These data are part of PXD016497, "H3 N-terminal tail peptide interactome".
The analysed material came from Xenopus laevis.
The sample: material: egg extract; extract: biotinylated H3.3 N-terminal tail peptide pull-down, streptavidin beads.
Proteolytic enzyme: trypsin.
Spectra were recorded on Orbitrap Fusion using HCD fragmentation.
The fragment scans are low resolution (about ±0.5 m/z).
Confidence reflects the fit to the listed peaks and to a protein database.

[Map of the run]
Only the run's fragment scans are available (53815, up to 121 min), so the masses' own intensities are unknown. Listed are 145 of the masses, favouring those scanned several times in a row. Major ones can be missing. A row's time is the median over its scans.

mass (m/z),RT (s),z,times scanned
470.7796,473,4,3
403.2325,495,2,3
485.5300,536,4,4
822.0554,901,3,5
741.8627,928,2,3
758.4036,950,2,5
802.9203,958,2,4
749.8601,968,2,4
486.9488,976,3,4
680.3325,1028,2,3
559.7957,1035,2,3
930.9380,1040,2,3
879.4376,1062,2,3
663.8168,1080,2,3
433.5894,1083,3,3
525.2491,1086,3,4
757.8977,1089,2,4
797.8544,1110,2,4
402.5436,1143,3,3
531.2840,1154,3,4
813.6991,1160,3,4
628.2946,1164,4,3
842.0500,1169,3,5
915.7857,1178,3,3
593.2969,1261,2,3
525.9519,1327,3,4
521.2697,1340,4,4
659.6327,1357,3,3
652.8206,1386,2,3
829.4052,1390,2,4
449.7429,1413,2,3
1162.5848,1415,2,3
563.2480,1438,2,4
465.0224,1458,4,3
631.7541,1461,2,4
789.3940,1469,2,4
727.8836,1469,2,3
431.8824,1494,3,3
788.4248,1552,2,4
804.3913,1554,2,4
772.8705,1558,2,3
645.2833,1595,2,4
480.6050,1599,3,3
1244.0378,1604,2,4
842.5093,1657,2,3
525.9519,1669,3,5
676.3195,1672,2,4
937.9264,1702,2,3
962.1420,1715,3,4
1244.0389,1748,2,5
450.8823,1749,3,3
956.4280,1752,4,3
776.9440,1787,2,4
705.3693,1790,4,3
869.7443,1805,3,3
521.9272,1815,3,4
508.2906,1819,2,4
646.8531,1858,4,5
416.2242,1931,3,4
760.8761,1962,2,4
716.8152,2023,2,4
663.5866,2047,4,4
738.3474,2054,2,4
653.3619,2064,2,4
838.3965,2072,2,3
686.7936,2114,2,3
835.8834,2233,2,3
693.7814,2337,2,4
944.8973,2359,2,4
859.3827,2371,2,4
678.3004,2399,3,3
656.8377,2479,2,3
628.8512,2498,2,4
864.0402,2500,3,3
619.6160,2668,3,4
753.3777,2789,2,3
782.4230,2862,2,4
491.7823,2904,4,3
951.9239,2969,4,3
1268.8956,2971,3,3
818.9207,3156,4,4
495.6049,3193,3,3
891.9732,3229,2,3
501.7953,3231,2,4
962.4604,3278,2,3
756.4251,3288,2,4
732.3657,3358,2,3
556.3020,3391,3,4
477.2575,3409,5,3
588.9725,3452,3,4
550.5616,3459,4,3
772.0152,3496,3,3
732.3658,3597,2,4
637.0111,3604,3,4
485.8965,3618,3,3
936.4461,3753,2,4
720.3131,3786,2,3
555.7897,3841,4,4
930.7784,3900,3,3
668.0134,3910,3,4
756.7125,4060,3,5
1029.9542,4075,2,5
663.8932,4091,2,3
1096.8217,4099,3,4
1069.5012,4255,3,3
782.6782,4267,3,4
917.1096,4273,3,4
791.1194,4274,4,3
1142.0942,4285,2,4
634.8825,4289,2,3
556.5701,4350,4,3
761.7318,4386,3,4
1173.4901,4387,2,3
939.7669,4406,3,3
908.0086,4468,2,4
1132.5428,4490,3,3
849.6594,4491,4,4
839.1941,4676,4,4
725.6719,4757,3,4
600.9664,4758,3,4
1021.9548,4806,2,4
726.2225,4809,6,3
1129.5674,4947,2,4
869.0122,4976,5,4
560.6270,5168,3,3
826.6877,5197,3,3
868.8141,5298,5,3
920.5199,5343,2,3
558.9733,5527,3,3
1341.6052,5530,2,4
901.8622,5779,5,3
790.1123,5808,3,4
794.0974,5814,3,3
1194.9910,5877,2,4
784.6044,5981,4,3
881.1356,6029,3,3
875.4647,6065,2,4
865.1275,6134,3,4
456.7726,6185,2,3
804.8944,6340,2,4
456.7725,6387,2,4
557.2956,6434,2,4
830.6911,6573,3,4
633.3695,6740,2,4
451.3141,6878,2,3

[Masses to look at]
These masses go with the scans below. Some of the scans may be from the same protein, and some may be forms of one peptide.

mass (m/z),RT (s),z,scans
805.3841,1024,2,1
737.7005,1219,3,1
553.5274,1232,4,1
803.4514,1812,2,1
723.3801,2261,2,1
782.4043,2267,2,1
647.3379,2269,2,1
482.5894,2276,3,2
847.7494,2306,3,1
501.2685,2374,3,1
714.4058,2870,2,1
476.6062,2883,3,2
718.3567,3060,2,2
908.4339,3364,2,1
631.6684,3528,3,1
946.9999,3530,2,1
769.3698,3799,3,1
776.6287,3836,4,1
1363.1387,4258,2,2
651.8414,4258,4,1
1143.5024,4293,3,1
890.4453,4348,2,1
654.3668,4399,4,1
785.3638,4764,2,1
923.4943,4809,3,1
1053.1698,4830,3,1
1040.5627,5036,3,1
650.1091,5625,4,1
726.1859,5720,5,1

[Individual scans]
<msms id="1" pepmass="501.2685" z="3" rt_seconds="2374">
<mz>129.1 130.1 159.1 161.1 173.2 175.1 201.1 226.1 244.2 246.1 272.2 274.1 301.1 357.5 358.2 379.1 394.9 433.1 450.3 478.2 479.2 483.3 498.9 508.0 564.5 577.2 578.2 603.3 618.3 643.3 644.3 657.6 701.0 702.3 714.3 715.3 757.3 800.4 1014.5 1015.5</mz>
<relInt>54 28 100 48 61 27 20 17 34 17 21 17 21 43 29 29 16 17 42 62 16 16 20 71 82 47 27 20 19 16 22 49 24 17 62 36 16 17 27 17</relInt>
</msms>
Likeliest peptide: TSWLDGKHVVFGR [high]
Source protein: Peptidyl-prolyl cis-trans isomerase (ppia.S, Q8AVP8)
Ions assigned:
175.1: y(1)
379.1: y(3)
478.2: y(4)
577.2: y(5)
714.3: y(6)
357.5: y(6)^2+
450.3: y(8)^2+
1014.5: y(9)
508.0: y(9)^2+
564.5: y(10)^2+
657.6: y(11)^2+
701.0: y(12)^2+
603.3: b(5)
394.9: b(7)^2+
498.9: y(9)-H2O^2+
161.1: a(2)
159.1: immonium W
479.2: y(4) isotope
715.3: y(6) isotope
1015.5: y(9) isotope

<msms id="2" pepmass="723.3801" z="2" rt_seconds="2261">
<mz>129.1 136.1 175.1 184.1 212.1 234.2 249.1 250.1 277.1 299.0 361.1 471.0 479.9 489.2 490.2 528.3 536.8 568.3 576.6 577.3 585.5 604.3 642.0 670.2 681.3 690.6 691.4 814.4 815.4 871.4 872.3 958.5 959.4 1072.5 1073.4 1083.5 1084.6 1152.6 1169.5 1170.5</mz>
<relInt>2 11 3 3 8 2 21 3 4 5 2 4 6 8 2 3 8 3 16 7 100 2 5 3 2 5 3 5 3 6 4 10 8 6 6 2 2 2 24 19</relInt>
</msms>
Likeliest peptide: YIPNSGPLDKWR [high]
Source protein: Rpl10-prov protein (rpl10.S, Q7ZXK4)
Ions assigned:
175.1: y(1)
361.1: y(2)
489.2: y(3)
604.3: y(4)
871.4: y(7)
958.5: y(8)
479.9: y(8)^2+
1072.5: y(9)
536.8: y(9)^2+
1169.5: y(10)
585.5: y(10)^2+
642.0: y(11)^2+
277.1: b(2)
1152.6: y(10)-NH3
576.6: y(10)-H2O^2+
249.1: a(2)
490.2: y(3) isotope
872.3: y(7) isotope
959.4: y(8) isotope
1170.5: y(10) isotope

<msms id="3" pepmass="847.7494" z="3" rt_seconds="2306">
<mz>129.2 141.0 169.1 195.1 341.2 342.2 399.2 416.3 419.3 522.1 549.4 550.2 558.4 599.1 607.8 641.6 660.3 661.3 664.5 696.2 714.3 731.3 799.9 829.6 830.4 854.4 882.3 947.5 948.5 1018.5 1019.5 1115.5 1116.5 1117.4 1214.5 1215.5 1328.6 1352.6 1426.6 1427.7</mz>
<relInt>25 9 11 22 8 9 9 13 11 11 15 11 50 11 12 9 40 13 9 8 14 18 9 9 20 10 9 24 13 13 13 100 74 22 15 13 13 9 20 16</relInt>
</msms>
Likeliest peptide: GDAEKPQQTSGDLVPASEAPSELSK [fairly high]
Source protein: Ankyrin repeat domain-containing protein 17 (LOC108711102, A0A1L8HVD9)
Ions assigned:
660.3: y(6)
731.3: y(7)
947.5: y(9)
1018.5: y(10)
1115.5: y(11)
558.4: y(11)^2+
854.4: b(8)
1426.6: b(14)
607.8: y(12)^2+ or b(12)^2+
664.5: y(13)^2+ or b(13)^2+
714.3: y(7)-NH3 or b(14)^2+
1214.5: b(12) or y(12)
661.3: y(6) isotope
948.5: y(9) isotope
1116.5: y(11) isotope
1427.7: b(14) isotope

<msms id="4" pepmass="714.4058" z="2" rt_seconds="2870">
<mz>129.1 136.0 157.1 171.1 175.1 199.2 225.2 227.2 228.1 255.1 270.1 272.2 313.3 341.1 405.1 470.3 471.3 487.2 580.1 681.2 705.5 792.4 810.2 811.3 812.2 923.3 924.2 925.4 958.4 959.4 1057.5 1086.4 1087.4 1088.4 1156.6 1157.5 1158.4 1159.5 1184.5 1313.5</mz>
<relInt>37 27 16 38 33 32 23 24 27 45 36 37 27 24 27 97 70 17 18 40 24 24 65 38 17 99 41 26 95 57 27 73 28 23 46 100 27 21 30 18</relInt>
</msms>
Likeliest peptide: IIMELRSDVVPR [high]
Source protein: Peptidyl-prolyl cis-trans isomerase (ppia.S, Q8AVP8)
Ions assigned:
175.1: y(1)
272.2: y(2)
470.3: y(4)
227.2: b(2)
487.2: b(4)
958.4: b(8)
1057.5: b(9)
1156.6: b(10)
157.1: y(1)-H2O
255.1: y(2)-NH3
341.1: b(3)-NH3
199.2: a(2)
705.5: p-H2O^2+
959.4: b(8) isotope

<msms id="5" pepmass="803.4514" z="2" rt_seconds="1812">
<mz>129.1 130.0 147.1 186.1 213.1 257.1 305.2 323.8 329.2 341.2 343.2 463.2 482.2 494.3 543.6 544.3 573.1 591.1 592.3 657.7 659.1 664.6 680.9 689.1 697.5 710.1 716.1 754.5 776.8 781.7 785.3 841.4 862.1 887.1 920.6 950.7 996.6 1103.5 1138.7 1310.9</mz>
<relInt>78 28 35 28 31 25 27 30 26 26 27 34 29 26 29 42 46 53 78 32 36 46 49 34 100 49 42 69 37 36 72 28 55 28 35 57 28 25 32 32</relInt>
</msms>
Likeliest peptide: none found

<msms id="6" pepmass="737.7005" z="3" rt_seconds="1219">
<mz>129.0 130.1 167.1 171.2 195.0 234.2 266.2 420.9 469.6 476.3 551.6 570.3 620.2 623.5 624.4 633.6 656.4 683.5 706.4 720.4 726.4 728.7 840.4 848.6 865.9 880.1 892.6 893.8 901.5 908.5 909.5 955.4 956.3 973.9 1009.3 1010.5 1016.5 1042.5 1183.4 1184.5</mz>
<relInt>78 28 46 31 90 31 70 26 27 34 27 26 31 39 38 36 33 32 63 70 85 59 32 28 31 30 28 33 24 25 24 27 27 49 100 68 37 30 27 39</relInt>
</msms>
Likeliest peptide: GHAYSVTALKEVDYRGGMEK [fairly high]
Source protein: Calpain-1 catalytic subunit (capn11.L, Q6PAF2)
Ions assigned:
840.4: y(7)
420.9: y(7)^2+
955.4: y(8)
1183.4: y(10)
656.4: y(11)^2+
848.6: y(15)^2+
973.9: y(17)^2+
1009.3: y(18)^2+
195.0: b(2)
266.2: b(3)
129.0: y(1)-H2O
570.3: b(11)-H2O^2+
167.1: a(2)

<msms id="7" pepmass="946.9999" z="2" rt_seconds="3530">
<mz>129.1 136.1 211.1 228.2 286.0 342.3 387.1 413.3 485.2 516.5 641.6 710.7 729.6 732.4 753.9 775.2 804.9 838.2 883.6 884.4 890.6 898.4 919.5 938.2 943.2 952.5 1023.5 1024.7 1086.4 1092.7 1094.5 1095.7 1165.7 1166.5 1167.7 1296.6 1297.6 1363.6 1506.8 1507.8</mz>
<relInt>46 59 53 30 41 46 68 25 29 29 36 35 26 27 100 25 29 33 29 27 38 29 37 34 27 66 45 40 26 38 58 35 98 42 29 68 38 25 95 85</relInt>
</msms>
Likeliest peptide: GDITPLMAAANGGHVEIVK [fairly high]
Source protein: Ankyrin repeat domain-containing protein 17 (LOC108711102, A0A1L8HVD9)
Ions assigned:
952.5: y(9)
1023.5: y(10)
1094.5: y(11)
1165.7: y(12)
1296.6: y(13)
1506.8: y(15)
753.9: y(15)^2+
286.0: b(3)
387.1: b(4)
129.1: y(1)-H2O
228.2: y(2)-H2O
938.2: p-H2O^2+
1095.7: y(11) isotope
1166.5: y(12) isotope
1297.6: y(13) isotope
1507.8: y(15) isotope

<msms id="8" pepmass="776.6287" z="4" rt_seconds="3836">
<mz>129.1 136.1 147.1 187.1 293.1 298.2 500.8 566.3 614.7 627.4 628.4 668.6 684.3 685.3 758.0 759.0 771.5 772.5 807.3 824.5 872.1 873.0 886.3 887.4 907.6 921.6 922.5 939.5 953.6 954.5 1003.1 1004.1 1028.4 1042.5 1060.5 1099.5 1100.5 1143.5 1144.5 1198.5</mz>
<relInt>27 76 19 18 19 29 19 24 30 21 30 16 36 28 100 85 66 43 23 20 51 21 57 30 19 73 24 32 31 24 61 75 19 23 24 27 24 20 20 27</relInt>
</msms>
Likeliest peptide: AGQDTHTIGFAVYEVPDEFKGCQNVHLK [fairly high]
Source protein: Calpain-1 catalytic subunit (capn11.L, Q6PAF2)
Ions assigned:
147.1: y(1)
758.0: y(13)^2+
872.1: y(15)^2+
953.6: y(16)^2+
1003.1: y(17)^2+
824.5: b(8)
1028.4: b(10)
1099.5: b(11)
1198.5: b(12)
129.1: b(2) or y(1)-H2O
807.3: y(14)^2+ or b(8)-NH3
136.1: immonium Y
1100.5: b(11) isotope

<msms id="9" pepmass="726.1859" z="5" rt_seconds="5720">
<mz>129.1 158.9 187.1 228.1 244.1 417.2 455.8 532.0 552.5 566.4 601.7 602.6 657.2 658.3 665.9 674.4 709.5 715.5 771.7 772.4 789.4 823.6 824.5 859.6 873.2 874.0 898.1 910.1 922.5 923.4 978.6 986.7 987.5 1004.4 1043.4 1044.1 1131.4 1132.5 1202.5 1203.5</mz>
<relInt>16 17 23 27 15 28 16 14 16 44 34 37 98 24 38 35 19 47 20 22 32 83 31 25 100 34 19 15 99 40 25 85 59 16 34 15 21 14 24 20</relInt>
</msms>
Likeliest peptide: KGNTPLWLAANGGHLDVVQLLVQAGADVDAADNRK [high]
Source protein: Ankyrin repeat domain-containing protein 17 (LOC108711102, A0A1L8HVD9)
Ions assigned:
417.2: y(3)
532.0: y(4)
674.4: y(6)
789.4: y(7)
1131.4: y(11)
566.4: y(11)^2+
1202.5: y(12)
601.7: y(12)^2+
665.9: y(13)^2+
715.5: y(14)^2+
1044.1: y(30)^3+
455.8: b(8)^2+
709.5: b(14)^2+
823.6: b(16)^2+
873.2: b(17)^2+
922.5: b(18)^2+
986.7: b(19)^2+
1043.4: b(20)^2+
129.1: y(1)-H2O
158.9: immonium W
1132.5: y(11) isotope
1203.5: y(12) isotope

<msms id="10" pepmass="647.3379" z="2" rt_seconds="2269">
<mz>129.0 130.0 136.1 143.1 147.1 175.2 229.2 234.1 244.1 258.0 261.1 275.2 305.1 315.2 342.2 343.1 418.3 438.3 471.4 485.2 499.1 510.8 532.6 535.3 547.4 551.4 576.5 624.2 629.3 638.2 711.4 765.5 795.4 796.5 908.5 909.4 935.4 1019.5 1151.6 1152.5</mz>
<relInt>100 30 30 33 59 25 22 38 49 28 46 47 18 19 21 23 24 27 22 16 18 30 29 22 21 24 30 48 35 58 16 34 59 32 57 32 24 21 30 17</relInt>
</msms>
Likeliest peptide: AADQLEDIYKK [high]
Source protein: Large ribosomal subunit protein uL18B (rpl5-b, P15126)
Ions assigned:
147.1: y(1)
275.2: y(2)
438.3: y(3)
551.4: y(4)
795.4: y(6)
908.5: y(7)
1151.6: y(9)
576.5: y(9)^2+
143.1: b(2)
258.0: b(3)
499.1: b(5)
1019.5: b(9)
129.0: y(1)-H2O
638.2: p-H2O^2+
136.1: immonium Y
796.5: y(6) isotope
909.4: y(7) isotope
1152.5: y(9) isotope

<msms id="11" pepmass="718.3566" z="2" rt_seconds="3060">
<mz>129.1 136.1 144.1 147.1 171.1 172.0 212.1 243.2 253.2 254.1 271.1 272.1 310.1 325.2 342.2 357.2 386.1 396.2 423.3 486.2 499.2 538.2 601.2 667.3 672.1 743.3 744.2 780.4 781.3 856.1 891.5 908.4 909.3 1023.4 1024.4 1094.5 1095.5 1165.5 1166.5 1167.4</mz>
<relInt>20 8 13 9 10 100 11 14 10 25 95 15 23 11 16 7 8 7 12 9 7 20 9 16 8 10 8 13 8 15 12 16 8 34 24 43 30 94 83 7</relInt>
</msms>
Likeliest peptide: NGVAADQLEDIYK [high]
Source protein: Large ribosomal subunit protein uL18B (rpl5-b, P15126)
Ions assigned:
147.1: y(1)
310.1: y(2)
423.3: y(3)
538.2: y(4)
667.3: y(5)
780.4: y(6)
908.4: y(7)
1023.4: y(8)
1094.5: y(9)
1165.5: y(10)
172.0: b(2)
271.1: b(3)
342.2: b(4)
129.1: y(1)-H2O
891.5: y(7)-NH3
253.2: b(3)-H2O
254.1: b(3)-NH3
325.2: b(4)-NH3
396.2: b(5)-NH3
144.1: a(2)
243.2: a(3)
136.1: immonium Y
781.3: y(6) isotope
909.3: y(7) isotope
1024.4: y(8) isotope
1095.5: y(9) isotope
1166.5: y(10) isotope

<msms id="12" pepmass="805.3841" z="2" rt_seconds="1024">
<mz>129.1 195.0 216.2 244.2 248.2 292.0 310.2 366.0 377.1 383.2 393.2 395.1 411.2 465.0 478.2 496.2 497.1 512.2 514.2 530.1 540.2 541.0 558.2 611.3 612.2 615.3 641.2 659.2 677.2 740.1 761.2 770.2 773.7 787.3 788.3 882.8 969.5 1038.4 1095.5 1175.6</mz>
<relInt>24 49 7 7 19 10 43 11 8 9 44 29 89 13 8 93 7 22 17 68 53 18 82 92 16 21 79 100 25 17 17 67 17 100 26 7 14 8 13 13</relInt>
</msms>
Likeliest peptide: KYTCNGCGIRFGYK [low]
Source protein: Uncharacterized protein (XELAEV_18044153mg, A0A974BXY8), if the peptide is right
Ions assigned:
310.2: y(2)
514.2: y(4)
558.2: y(10)^2+
292.0: b(2)
393.2: b(3)
496.2: b(4)
770.2: b(7)
129.1: y(1)-H2O
478.2: b(4)-H2O

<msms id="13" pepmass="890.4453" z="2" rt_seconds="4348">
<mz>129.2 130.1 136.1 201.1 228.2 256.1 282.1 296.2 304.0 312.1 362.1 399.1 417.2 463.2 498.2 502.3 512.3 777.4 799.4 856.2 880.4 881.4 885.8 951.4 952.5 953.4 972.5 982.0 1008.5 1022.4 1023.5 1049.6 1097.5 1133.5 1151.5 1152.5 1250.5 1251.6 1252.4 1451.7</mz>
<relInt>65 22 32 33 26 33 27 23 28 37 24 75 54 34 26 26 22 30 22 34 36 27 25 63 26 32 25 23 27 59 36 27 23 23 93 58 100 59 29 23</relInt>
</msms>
Likeliest peptide: LSESIVEAACNSLTTNK [high]
Source protein: Ankyrin repeat domain-containing protein 17 (LOC108711102, A0A1L8HVD9)
Ions assigned:
362.1: y(3)
463.2: y(4)
777.4: y(7)
880.4: y(8)
951.4: y(9)
1022.4: y(10)
1151.5: y(11)
1250.5: y(12)
201.1: b(2)
417.2: b(4)
129.2: y(1)-H2O
1133.5: y(11)-H2O
312.1: b(3)-H2O
399.1: b(4)-H2O
512.3: b(5)-H2O
502.3: a(5)
952.5: y(9) isotope
1023.5: y(10) isotope
1152.5: y(11) isotope
1251.6: y(12) isotope

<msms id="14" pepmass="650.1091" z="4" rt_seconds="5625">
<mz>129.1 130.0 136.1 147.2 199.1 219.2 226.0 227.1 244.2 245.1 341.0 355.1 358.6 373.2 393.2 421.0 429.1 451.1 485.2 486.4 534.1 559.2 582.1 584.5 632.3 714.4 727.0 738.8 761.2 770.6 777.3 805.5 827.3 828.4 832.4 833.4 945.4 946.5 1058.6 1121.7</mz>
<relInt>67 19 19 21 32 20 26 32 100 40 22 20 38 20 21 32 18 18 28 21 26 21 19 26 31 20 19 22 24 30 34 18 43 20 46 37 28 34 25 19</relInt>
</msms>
Likeliest peptide: (pyro)-QATHLINALIKDPDKEIDELIPK [high]
Source protein: Ankyrin repeat domain-containing protein 17 (LOC108711102, A0A1L8HVD9)
Ions assigned:
147.2: y(1)
244.2: y(2)
714.4: y(6)
827.3: y(7)
770.6: y(13)^2+
421.0: b(4)
534.1: b(5)
761.2: b(7)
832.4: b(8)
945.4: b(9)
1058.6: b(10)
129.1: y(1)-H2O
226.0: y(2)-H2O
828.4: y(7) isotope

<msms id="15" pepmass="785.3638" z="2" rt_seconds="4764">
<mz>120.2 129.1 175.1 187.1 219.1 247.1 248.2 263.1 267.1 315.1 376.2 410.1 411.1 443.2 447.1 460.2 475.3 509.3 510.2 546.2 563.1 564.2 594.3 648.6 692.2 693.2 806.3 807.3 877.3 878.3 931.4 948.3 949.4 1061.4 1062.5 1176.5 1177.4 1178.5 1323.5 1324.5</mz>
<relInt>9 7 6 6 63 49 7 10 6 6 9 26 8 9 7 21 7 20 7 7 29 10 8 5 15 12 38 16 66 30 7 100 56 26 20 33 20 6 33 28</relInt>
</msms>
Likeliest peptide: VFFDIAANECPMGR [high]
Source protein: Peptidyl-prolyl cis-trans isomerase (ppia.S, Q8AVP8)
Ions assigned:
175.1: y(1)
460.2: y(4)
563.1: y(5)
692.2: y(6)
806.3: y(7)
877.3: y(8)
948.3: y(9)
1061.4: y(10)
1176.5: y(11)
1323.5: y(12)
247.1: b(2)
509.3: b(4)
443.2: y(4)-NH3
546.2: y(5)-NH3
931.4: y(9)-NH3
376.2: b(3)-H2O
219.1: a(2)
594.3: a(5)
120.2: immonium F
510.2: b(4) isotope
564.2: y(5) isotope
807.3: y(7) isotope
949.4: y(9) isotope
1062.5: y(10) isotope
1177.4: y(11) isotope
1324.5: y(12) isotope

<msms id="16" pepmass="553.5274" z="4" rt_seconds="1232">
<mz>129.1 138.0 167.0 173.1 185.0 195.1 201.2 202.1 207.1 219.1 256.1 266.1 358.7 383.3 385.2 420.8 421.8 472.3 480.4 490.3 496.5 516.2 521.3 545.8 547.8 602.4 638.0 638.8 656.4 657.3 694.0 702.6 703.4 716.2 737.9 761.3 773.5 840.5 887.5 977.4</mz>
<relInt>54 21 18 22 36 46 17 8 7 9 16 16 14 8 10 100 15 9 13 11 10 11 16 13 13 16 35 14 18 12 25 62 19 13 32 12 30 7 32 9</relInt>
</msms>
The same neutral mass as scan 6, at another charge and at about the same time. Recurring here: scan 6's b(2), b(3), y(7), y(7)^2+ and y(11)^2+.
Likeliest peptide: GHAYSVTALKEVDYRGGMEK [fairly high]
Source protein: Calpain-1 catalytic subunit (capn11.L, Q6PAF2)
Ions assigned:
521.3: y(5)
840.5: y(7)
420.8: y(7)^2+
656.4: y(11)^2+
195.1: b(2)
266.1: b(3)
516.2: b(5)
716.2: b(7)
358.7: b(7)^2+
602.4: b(17)^3+
129.1: y(1)-H2O
167.0: a(2)

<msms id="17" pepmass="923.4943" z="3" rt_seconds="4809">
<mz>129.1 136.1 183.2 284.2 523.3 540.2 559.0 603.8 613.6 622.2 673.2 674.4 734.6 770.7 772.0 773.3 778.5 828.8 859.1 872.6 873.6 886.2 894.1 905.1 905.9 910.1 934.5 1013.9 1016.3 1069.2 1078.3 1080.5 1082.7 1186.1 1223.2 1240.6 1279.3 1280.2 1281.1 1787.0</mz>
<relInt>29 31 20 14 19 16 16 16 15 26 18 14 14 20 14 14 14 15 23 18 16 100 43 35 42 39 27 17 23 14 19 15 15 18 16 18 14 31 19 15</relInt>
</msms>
Likeliest peptide: LPPGEYIIVPSTFEPHKEADFIIR [low]
Source protein: Calpain-1 catalytic subunit (capn11.L, Q6PAF2), if the peptide is right
Ions assigned:
734.6: y(6)
613.6: y(10)^2+
1787.0: y(15)
894.1: y(15)^2+
1280.2: y(22)^2+
886.2: y(23)^3+
934.5: y(16)-H2O^2+
183.2: a(2) or b(4)^2+
136.1: immonium Y

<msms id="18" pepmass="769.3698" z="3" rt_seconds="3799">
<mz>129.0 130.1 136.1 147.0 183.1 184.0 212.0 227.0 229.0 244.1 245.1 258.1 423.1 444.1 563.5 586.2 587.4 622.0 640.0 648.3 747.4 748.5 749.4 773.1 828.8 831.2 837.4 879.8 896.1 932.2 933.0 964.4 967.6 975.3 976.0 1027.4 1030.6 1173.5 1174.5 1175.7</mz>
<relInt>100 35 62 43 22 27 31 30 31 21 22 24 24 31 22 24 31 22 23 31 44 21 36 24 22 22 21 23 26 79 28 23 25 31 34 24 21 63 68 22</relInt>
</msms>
Likeliest peptide: NNQSPEFSTKPIVDYYFEK [fairly high]
Source protein: Copine-3 (cpne1.S, Q6INK1)
Ions assigned:
147.0: y(1)
423.1: y(3)
586.2: y(4)
749.4: y(5)
1173.5: y(9)
587.4: y(9)^2+
932.2: y(15)^2+
975.3: y(16)^2+
229.0: b(2)
444.1: b(4)
129.0: y(1)-H2O
258.1: y(2)-H2O
1030.6: y(17)-H2O^2+
212.0: y(3)^2+ or b(2)-NH3
136.1: immonium Y

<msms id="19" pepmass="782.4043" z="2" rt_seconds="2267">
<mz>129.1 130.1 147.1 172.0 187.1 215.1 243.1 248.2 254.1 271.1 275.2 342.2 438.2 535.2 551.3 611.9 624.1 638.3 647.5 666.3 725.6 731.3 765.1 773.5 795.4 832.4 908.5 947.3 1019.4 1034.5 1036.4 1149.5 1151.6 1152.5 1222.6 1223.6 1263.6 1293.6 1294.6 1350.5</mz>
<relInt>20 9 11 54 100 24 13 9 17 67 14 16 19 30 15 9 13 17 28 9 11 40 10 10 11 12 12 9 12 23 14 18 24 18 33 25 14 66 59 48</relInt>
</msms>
Against scan 11, this peptide measures about 128.10 Da heavier. Recurring here: that scan's b(2), b(3), b(4) and y(1). Moved by the same mass: scan 11's y(2) to 438.2 (y(3) here), y(3) to 551.3 (y(4) here), y(4) to 666.3 (y(5) here), y(5) to 795.4 (y(6) here), y(6) to 908.5 (y(7) here).
Likeliest peptide: NGVAADQLEDIYKK [high]
Source protein: Large ribosomal subunit protein uL18B (rpl5-b, P15126)
Ions assigned:
147.1: y(1)
275.2: y(2)
438.2: y(3)
551.3: y(4)
666.3: y(5)
795.4: y(6)
908.5: y(7)
1036.4: y(8)
1151.6: y(9)
1222.6: y(10)
611.9: y(10)^2+
1293.6: y(11)
647.5: y(11)^2+
725.6: y(13)^2+
172.0: b(2)
271.1: b(3)
342.2: b(4)
129.1: y(1)-H2O
1019.4: y(8)-NH3
254.1: b(3)-NH3
243.1: a(3)
638.3: b(7)-H2O or y(11)-H2O^2+
773.5: p-H2O^2+
1152.5: y(9) isotope
1223.6: y(10) isotope
1294.6: y(11) isotope

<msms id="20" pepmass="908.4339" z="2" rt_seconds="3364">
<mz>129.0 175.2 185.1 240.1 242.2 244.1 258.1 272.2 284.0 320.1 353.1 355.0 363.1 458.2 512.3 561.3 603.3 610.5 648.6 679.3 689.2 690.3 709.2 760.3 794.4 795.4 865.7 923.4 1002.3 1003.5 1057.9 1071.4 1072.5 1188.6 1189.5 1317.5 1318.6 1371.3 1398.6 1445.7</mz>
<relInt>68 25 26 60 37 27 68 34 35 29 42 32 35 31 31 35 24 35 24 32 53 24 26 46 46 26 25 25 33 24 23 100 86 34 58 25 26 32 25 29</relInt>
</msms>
Likeliest peptide: EQLQEGEEIAQDIEGK [high]
Source protein: Rho GTPase-activating protein 35 (arhgap35, Q6NU25)
Ions assigned:
561.3: y(5)
689.2: y(6)
760.3: y(7)
1002.3: y(9)
1188.6: y(11)
1317.5: y(12)
1445.7: y(13)
258.1: b(2)
129.0: y(1)-H2O
240.1: b(2)-H2O
353.1: b(3)-H2O
690.3: y(6) isotope
1003.5: y(9) isotope

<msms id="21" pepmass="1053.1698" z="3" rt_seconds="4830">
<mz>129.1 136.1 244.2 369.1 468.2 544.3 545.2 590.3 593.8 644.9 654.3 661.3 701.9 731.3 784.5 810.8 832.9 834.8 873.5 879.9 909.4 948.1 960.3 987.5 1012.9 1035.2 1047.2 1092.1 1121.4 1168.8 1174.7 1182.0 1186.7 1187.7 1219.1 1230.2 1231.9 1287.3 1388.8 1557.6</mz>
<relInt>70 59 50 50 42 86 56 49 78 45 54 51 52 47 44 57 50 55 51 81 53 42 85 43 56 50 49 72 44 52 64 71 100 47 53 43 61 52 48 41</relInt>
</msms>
Likeliest peptide: SSGHVPDVQDVQGYISSQSPESIVEEAQGK [fairly high]
Source protein: a variant or close relative of Ankyrin repeat domain-containing protein 17 (LOC108711102, A0A1L8HVD9)
Ions assigned:
661.3: y(6)
873.5: y(8)
960.3: y(9)
1186.7: y(11)
593.8: y(11)^2+
369.1: b(4)
468.2: b(5)
1121.4: b(11)
1035.2: b(20)^2+
129.1: y(1)-H2O
1047.2: p-H2O^3+
136.1: immonium Y
1187.7: y(11) isotope

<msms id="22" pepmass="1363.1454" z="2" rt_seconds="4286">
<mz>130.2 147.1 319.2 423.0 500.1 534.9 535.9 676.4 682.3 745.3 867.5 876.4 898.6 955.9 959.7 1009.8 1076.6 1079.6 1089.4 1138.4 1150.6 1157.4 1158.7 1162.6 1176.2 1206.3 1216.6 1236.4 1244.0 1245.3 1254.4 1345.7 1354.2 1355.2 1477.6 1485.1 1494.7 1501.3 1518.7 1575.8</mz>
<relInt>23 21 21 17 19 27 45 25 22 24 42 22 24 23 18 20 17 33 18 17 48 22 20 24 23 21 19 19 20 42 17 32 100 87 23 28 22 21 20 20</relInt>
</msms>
Likeliest peptide: HTGPGILSMANAGSNTN(deam)GSQFFICTAK [low]; else HTGPGILSMANAGSNTNGSQ(deam)FFICTAK [very low]
Localization is not certain.
Source protein: Peptidyl-prolyl cis-trans isomerase (ppia.S, Q8AVP8), if the peptide is right
Ions assigned for the first candidate:
147.1: y(1)
319.2: y(3)
682.3: y(6)
1216.6: y(11)
1518.7: y(14)
1575.8: y(15)
1138.4: y(22)^2+
1244.0: y(25)^2+
676.4: b(7)
1079.6: b(11)
1150.6: b(12)
745.3: b(8)-H2O
876.4: b(9)-H2O
1354.2: p-H2O^2+

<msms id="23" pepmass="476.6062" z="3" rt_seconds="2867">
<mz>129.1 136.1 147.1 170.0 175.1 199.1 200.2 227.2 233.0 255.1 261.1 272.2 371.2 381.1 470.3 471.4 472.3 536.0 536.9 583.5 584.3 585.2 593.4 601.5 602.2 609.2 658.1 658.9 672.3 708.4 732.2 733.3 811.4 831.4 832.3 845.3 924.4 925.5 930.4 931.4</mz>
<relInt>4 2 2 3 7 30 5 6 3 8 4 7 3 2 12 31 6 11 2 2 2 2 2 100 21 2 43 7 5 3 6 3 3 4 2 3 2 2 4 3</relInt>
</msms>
Same neutral mass as scan 4, at another charge and at about the same time. The peaks in common include scan 4's b(2), y(1), y(2) and y(4).
Likeliest peptide: IIMELRSDVVPR [high]
Source protein: Peptidyl-prolyl cis-trans isomerase (ppia.S, Q8AVP8)
Ions assigned:
175.1: y(1)
272.2: y(2)
371.2: y(3)
470.3: y(4)
672.3: y(6)
471.4: y(8)^2+
536.0: y(9)^2+
601.5: y(10)^2+
658.1: y(11)^2+
227.2: b(2)
255.1: y(2)-NH3
199.1: a(2)

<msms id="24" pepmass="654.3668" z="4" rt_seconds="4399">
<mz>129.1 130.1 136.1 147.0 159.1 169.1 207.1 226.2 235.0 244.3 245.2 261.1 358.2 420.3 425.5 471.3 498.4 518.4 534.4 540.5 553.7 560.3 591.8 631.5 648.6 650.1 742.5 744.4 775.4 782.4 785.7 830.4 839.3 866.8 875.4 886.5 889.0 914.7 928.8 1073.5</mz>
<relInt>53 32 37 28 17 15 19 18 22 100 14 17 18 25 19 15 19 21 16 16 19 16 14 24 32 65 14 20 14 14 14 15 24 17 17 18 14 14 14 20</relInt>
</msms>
Likeliest peptide: QATHLINALIKDPDKEIDELIPK [fairly high]
Source protein: Ankyrin repeat domain-containing protein 17 (LOC108711102, A0A1L8HVD9)
Ions assigned:
147.0: y(1)
244.3: y(2)
648.6: y(11)^2+
425.5: b(8)^2+
830.4: b(15)^2+
1073.5: b(19)^2+
129.1: y(1)-H2O
226.2: y(2)-H2O
420.3: b(4)-H2O
650.1: p-H2O^4+

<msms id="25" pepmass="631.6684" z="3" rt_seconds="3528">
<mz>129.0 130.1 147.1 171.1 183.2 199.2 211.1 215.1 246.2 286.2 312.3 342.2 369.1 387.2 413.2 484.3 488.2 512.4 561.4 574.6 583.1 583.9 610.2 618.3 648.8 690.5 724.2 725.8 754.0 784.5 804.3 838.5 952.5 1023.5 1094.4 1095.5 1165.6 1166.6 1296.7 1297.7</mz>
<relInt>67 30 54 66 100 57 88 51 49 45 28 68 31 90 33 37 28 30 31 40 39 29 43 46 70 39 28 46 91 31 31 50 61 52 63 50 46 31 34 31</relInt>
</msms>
The same neutral mass as scan 7, in a different charge state and at about the same time. The peaks in common include scan 7's b(3), b(4), y(9), y(10), y(12), y(13) and y(15)^2+.
Likeliest peptide: GDITPLMAAANGGHVEIVK [high]
Source protein: Ankyrin repeat domain-containing protein 17 (LOC108711102, A0A1L8HVD9)
Ions assigned:
147.1: y(1)
246.2: y(2)
488.2: y(4)
724.2: y(6)
838.5: y(8)
952.5: y(9)
1023.5: y(10)
512.4: y(10)^2+
1165.6: y(12)
1296.7: y(13)
648.8: y(13)^2+
754.0: y(15)^2+
804.3: y(16)^2+
286.2: b(3)
387.2: b(4)
484.3: b(5)
129.0: y(1)-H2O
312.3: y(9)-H2O^3+
369.1: b(4)-H2O
342.2: y(10)^3+ or y(3)-NH3
1166.6: y(12) isotope
1297.7: y(13) isotope

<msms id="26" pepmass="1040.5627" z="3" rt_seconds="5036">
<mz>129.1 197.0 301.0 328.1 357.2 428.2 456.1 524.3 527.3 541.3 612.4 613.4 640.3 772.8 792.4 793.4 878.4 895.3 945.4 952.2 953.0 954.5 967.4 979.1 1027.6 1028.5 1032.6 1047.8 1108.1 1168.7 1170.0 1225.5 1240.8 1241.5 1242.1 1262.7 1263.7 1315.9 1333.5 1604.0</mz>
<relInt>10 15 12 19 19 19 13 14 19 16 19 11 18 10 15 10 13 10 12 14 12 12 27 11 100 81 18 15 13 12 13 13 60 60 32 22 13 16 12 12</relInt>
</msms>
Likeliest peptide: VPMQALPMVVPPQEPDKPPANVATNLPIR [fairly high]
Source protein: a variant or close relative of Ankyrin repeat domain-containing protein 17 (LOC108711102, A0A1L8HVD9)
Ions assigned:
612.4: y(5)
357.2: y(6)^2+
1262.7: y(12)
979.1: y(18)^2+
1027.6: y(19)^2+
1240.8: y(23)^2+
197.0: b(2)
328.1: b(3)
456.1: b(4)
527.3: b(5)
640.3: b(6)
967.4: b(9)
1168.7: b(22)^2+
428.2: a(4)
1263.7: y(12) isotope

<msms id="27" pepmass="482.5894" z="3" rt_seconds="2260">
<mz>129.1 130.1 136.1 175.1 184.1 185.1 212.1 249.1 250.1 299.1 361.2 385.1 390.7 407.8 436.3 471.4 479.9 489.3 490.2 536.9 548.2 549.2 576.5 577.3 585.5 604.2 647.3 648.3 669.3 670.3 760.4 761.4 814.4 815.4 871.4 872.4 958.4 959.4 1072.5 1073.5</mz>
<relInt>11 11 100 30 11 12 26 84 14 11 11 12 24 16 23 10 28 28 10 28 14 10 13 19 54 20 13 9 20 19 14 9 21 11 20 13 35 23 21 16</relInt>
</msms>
The same neutral mass as scan 2, at another charge and at about the same time. Shared peaks include scan 2's y(3), y(4), y(7), y(8), y(8)^2+, y(9), y(9)^2+ and y(10)^2+.
Likeliest peptide: YIPNSGPLDKWR [high]
Source protein: Rpl10-prov protein (rpl10.S, Q7ZXK4)
Ions assigned:
175.1: y(1)
361.2: y(2)
489.3: y(3)
604.2: y(4)
814.4: y(6)
407.8: y(6)^2+
871.4: y(7)
436.3: y(7)^2+
958.4: y(8)
479.9: y(8)^2+
1072.5: y(9)
536.9: y(9)^2+
585.5: y(10)^2+
390.7: y(10)^3+
249.1: a(2)
136.1: immonium Y
490.2: y(3) isotope
815.4: y(6) isotope
872.4: y(7) isotope
959.4: y(8) isotope
1073.5: y(9) isotope

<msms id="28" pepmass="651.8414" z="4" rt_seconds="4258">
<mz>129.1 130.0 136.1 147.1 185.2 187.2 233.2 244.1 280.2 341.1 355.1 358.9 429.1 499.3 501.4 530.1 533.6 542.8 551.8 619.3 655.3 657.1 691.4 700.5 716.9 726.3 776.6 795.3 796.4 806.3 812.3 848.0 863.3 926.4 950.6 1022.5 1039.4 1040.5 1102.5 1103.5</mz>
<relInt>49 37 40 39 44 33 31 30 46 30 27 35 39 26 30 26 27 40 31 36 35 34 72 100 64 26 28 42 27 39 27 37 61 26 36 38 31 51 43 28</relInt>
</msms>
Likeliest peptide: EHRNVSDYTPLSLAASGGYVNIIK [high]
Source protein: Ankyrin repeat domain-containing protein 17 (LOC108711102, A0A1L8HVD9)
Ions assigned:
147.1: y(1)
187.2: y(3)^2+
244.1: y(4)^2+
806.3: y(7)
863.3: y(8)
950.6: y(9)
501.4: b(8)^2+
1102.5: b(9)
551.8: b(9)^2+
657.1: b(11)^2+
700.5: b(12)^2+
129.1: y(1)-H2O
355.1: y(3)-H2O
776.6: b(22)-H2O^3+
619.3: b(18)^3+ or b(5)-NH3
136.1: immonium Y
1103.5: b(9) isotope

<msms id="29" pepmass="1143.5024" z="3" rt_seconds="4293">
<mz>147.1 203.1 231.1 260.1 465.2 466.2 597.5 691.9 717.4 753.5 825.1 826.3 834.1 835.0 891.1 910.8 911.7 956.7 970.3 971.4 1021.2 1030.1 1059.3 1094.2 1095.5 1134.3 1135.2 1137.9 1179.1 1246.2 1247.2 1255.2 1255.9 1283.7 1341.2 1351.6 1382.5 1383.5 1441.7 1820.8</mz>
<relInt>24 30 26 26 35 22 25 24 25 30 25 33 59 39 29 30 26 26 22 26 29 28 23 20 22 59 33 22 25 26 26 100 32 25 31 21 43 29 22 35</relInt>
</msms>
Likeliest peptide: MVSNSTENGPPTVWTGTWTPHMNSVHMNQMG [low]
Source protein: Ankyrin repeat domain-containing protein 17 (LOC108711102, A0A1L8HVD9), if the peptide is right
Ions assigned:
717.4: y(6)
1382.5: y(12)
691.9: y(12)^2+
1255.2: y(22)^2+
1283.7: y(23)^2+
231.1: b(2)
260.1: b(5)^2+
1246.2: y(22)-H2O^2+
203.1: a(2)
1137.9: p-H2O^3+
1383.5: y(12) isotope

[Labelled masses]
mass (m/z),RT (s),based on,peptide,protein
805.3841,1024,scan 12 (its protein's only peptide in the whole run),KYTCNGCGIRFGYK (only a guess),"Uncharacterized protein (A0A974BXY8), if the peptide is right (rests on one peptide)"
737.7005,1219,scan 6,GHAYSVTALKEVDYRGGMEK,capn11.L
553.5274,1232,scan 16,GHAYSVTALKEVDYRGGMEK,capn11.L
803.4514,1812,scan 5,not assigned,-
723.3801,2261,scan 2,YIPNSGPLDKWR,rpl10.S
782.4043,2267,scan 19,NGVAADQLEDIYKK,rpl5-b
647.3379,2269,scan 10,AADQLEDIYKK,rpl5-b
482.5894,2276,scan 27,YIPNSGPLDKWR,rpl10.S
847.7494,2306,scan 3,GDAEKPQQTSGDLVPASEAPSELSK,Ankyrin repeat domain-containing protein 17 (A0A1L8HVD9)
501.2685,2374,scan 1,TSWLDGKHVVFGR,ppia.S
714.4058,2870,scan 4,IIMELRSDVVPR,ppia.S
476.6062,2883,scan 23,IIMELRSDVVPR,ppia.S
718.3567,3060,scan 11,NGVAADQLEDIYK,rpl5-b
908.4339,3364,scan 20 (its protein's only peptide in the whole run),EQLQEGEEIAQDIEGK,arhgap35 (rests on one peptide)
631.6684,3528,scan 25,GDITPLMAAANGGHVEIVK,Ankyrin repeat domain-containing protein 17 (A0A1L8HVD9)
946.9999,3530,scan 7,GDITPLMAAANGGHVEIVK,Ankyrin repeat domain-containing protein 17 (A0A1L8HVD9)
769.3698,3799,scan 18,NNQSPEFSTKPIVDYYFEK,cpne1.S
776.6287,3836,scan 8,AGQDTHTIGFAVYEVPDEFKGCQNVHLK,capn11.L
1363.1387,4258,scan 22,HTGPGILSMANAGSNTN(deam)GSQFFICTAK (uncertain),"ppia.S, if the peptide is right"
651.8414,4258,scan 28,EHRNVSDYTPLSLAASGGYVNIIK,Ankyrin repeat domain-containing protein 17 (A0A1L8HVD9)
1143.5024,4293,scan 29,MVSNSTENGPPTVWTGTWTPHMNSVHMNQMG (uncertain),"Ankyrin repeat domain-containing protein 17 (A0A1L8HVD9), if the peptide is right"
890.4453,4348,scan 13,LSESIVEAACNSLTTNK,Ankyrin repeat domain-containing protein 17 (A0A1L8HVD9)
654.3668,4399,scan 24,QATHLINALIKDPDKEIDELIPK,Ankyrin repeat domain-containing protein 17 (A0A1L8HVD9)
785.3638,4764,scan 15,VFFDIAANECPMGR,ppia.S
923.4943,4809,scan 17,LPPGEYIIVPSTFEPHKEADFIIR (uncertain),"capn11.L, if the peptide is right"
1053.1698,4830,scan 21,SSGHVPDVQDVQGYISSQSPESIVEEAQGK,a variant or close relative of Ankyrin repeat domain-containing protein 17 (A0A1L8HVD9)
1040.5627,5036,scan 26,VPMQALPMVVPPQEPDKPPANVATNLPIR,a variant or close relative of Ankyrin repeat domain-containing protein 17 (A0A1L8HVD9)
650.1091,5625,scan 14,(pyro)-QATHLINALIKDPDKEIDELIPK,Ankyrin repeat domain-containing protein 17 (A0A1L8HVD9)
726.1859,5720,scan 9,KGNTPLWLAANGGHLDVVQLLVQAGADVDAADNRK,Ankyrin repeat domain-containing protein 17 (A0A1L8HVD9)

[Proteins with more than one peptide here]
- Scans 1, 4, 15 and 23: 3 peptides of Peptidyl-prolyl cis-trans isomerase (ppia.S, Q8AVP8). These scans cover residues 6-31 and 119-131 of its 164 residues. Scan 22 may belong here too.
- Scans 3, 7, 9, 13, 14, 21, 24, 25, 26 and 28: 8 peptides of Ankyrin repeat domain-containing protein 17 (LOC108711102, A0A1L8HVD9) or of its close relatives. Scan 29 may belong here too.
- Scans 6, 8 and 16: 2 peptides of Calpain-1 catalytic subunit (capn11.L, Q6PAF2). These scans cover residues 264-283 and 425-452 of its 704 residues. Scan 17 may belong here too.
- Scans 10, 11 and 19: 3 peptides of Large ribosomal subunit protein uL18B (rpl5-b, P15126). These scans cover residues 229-242 of its 296 residues.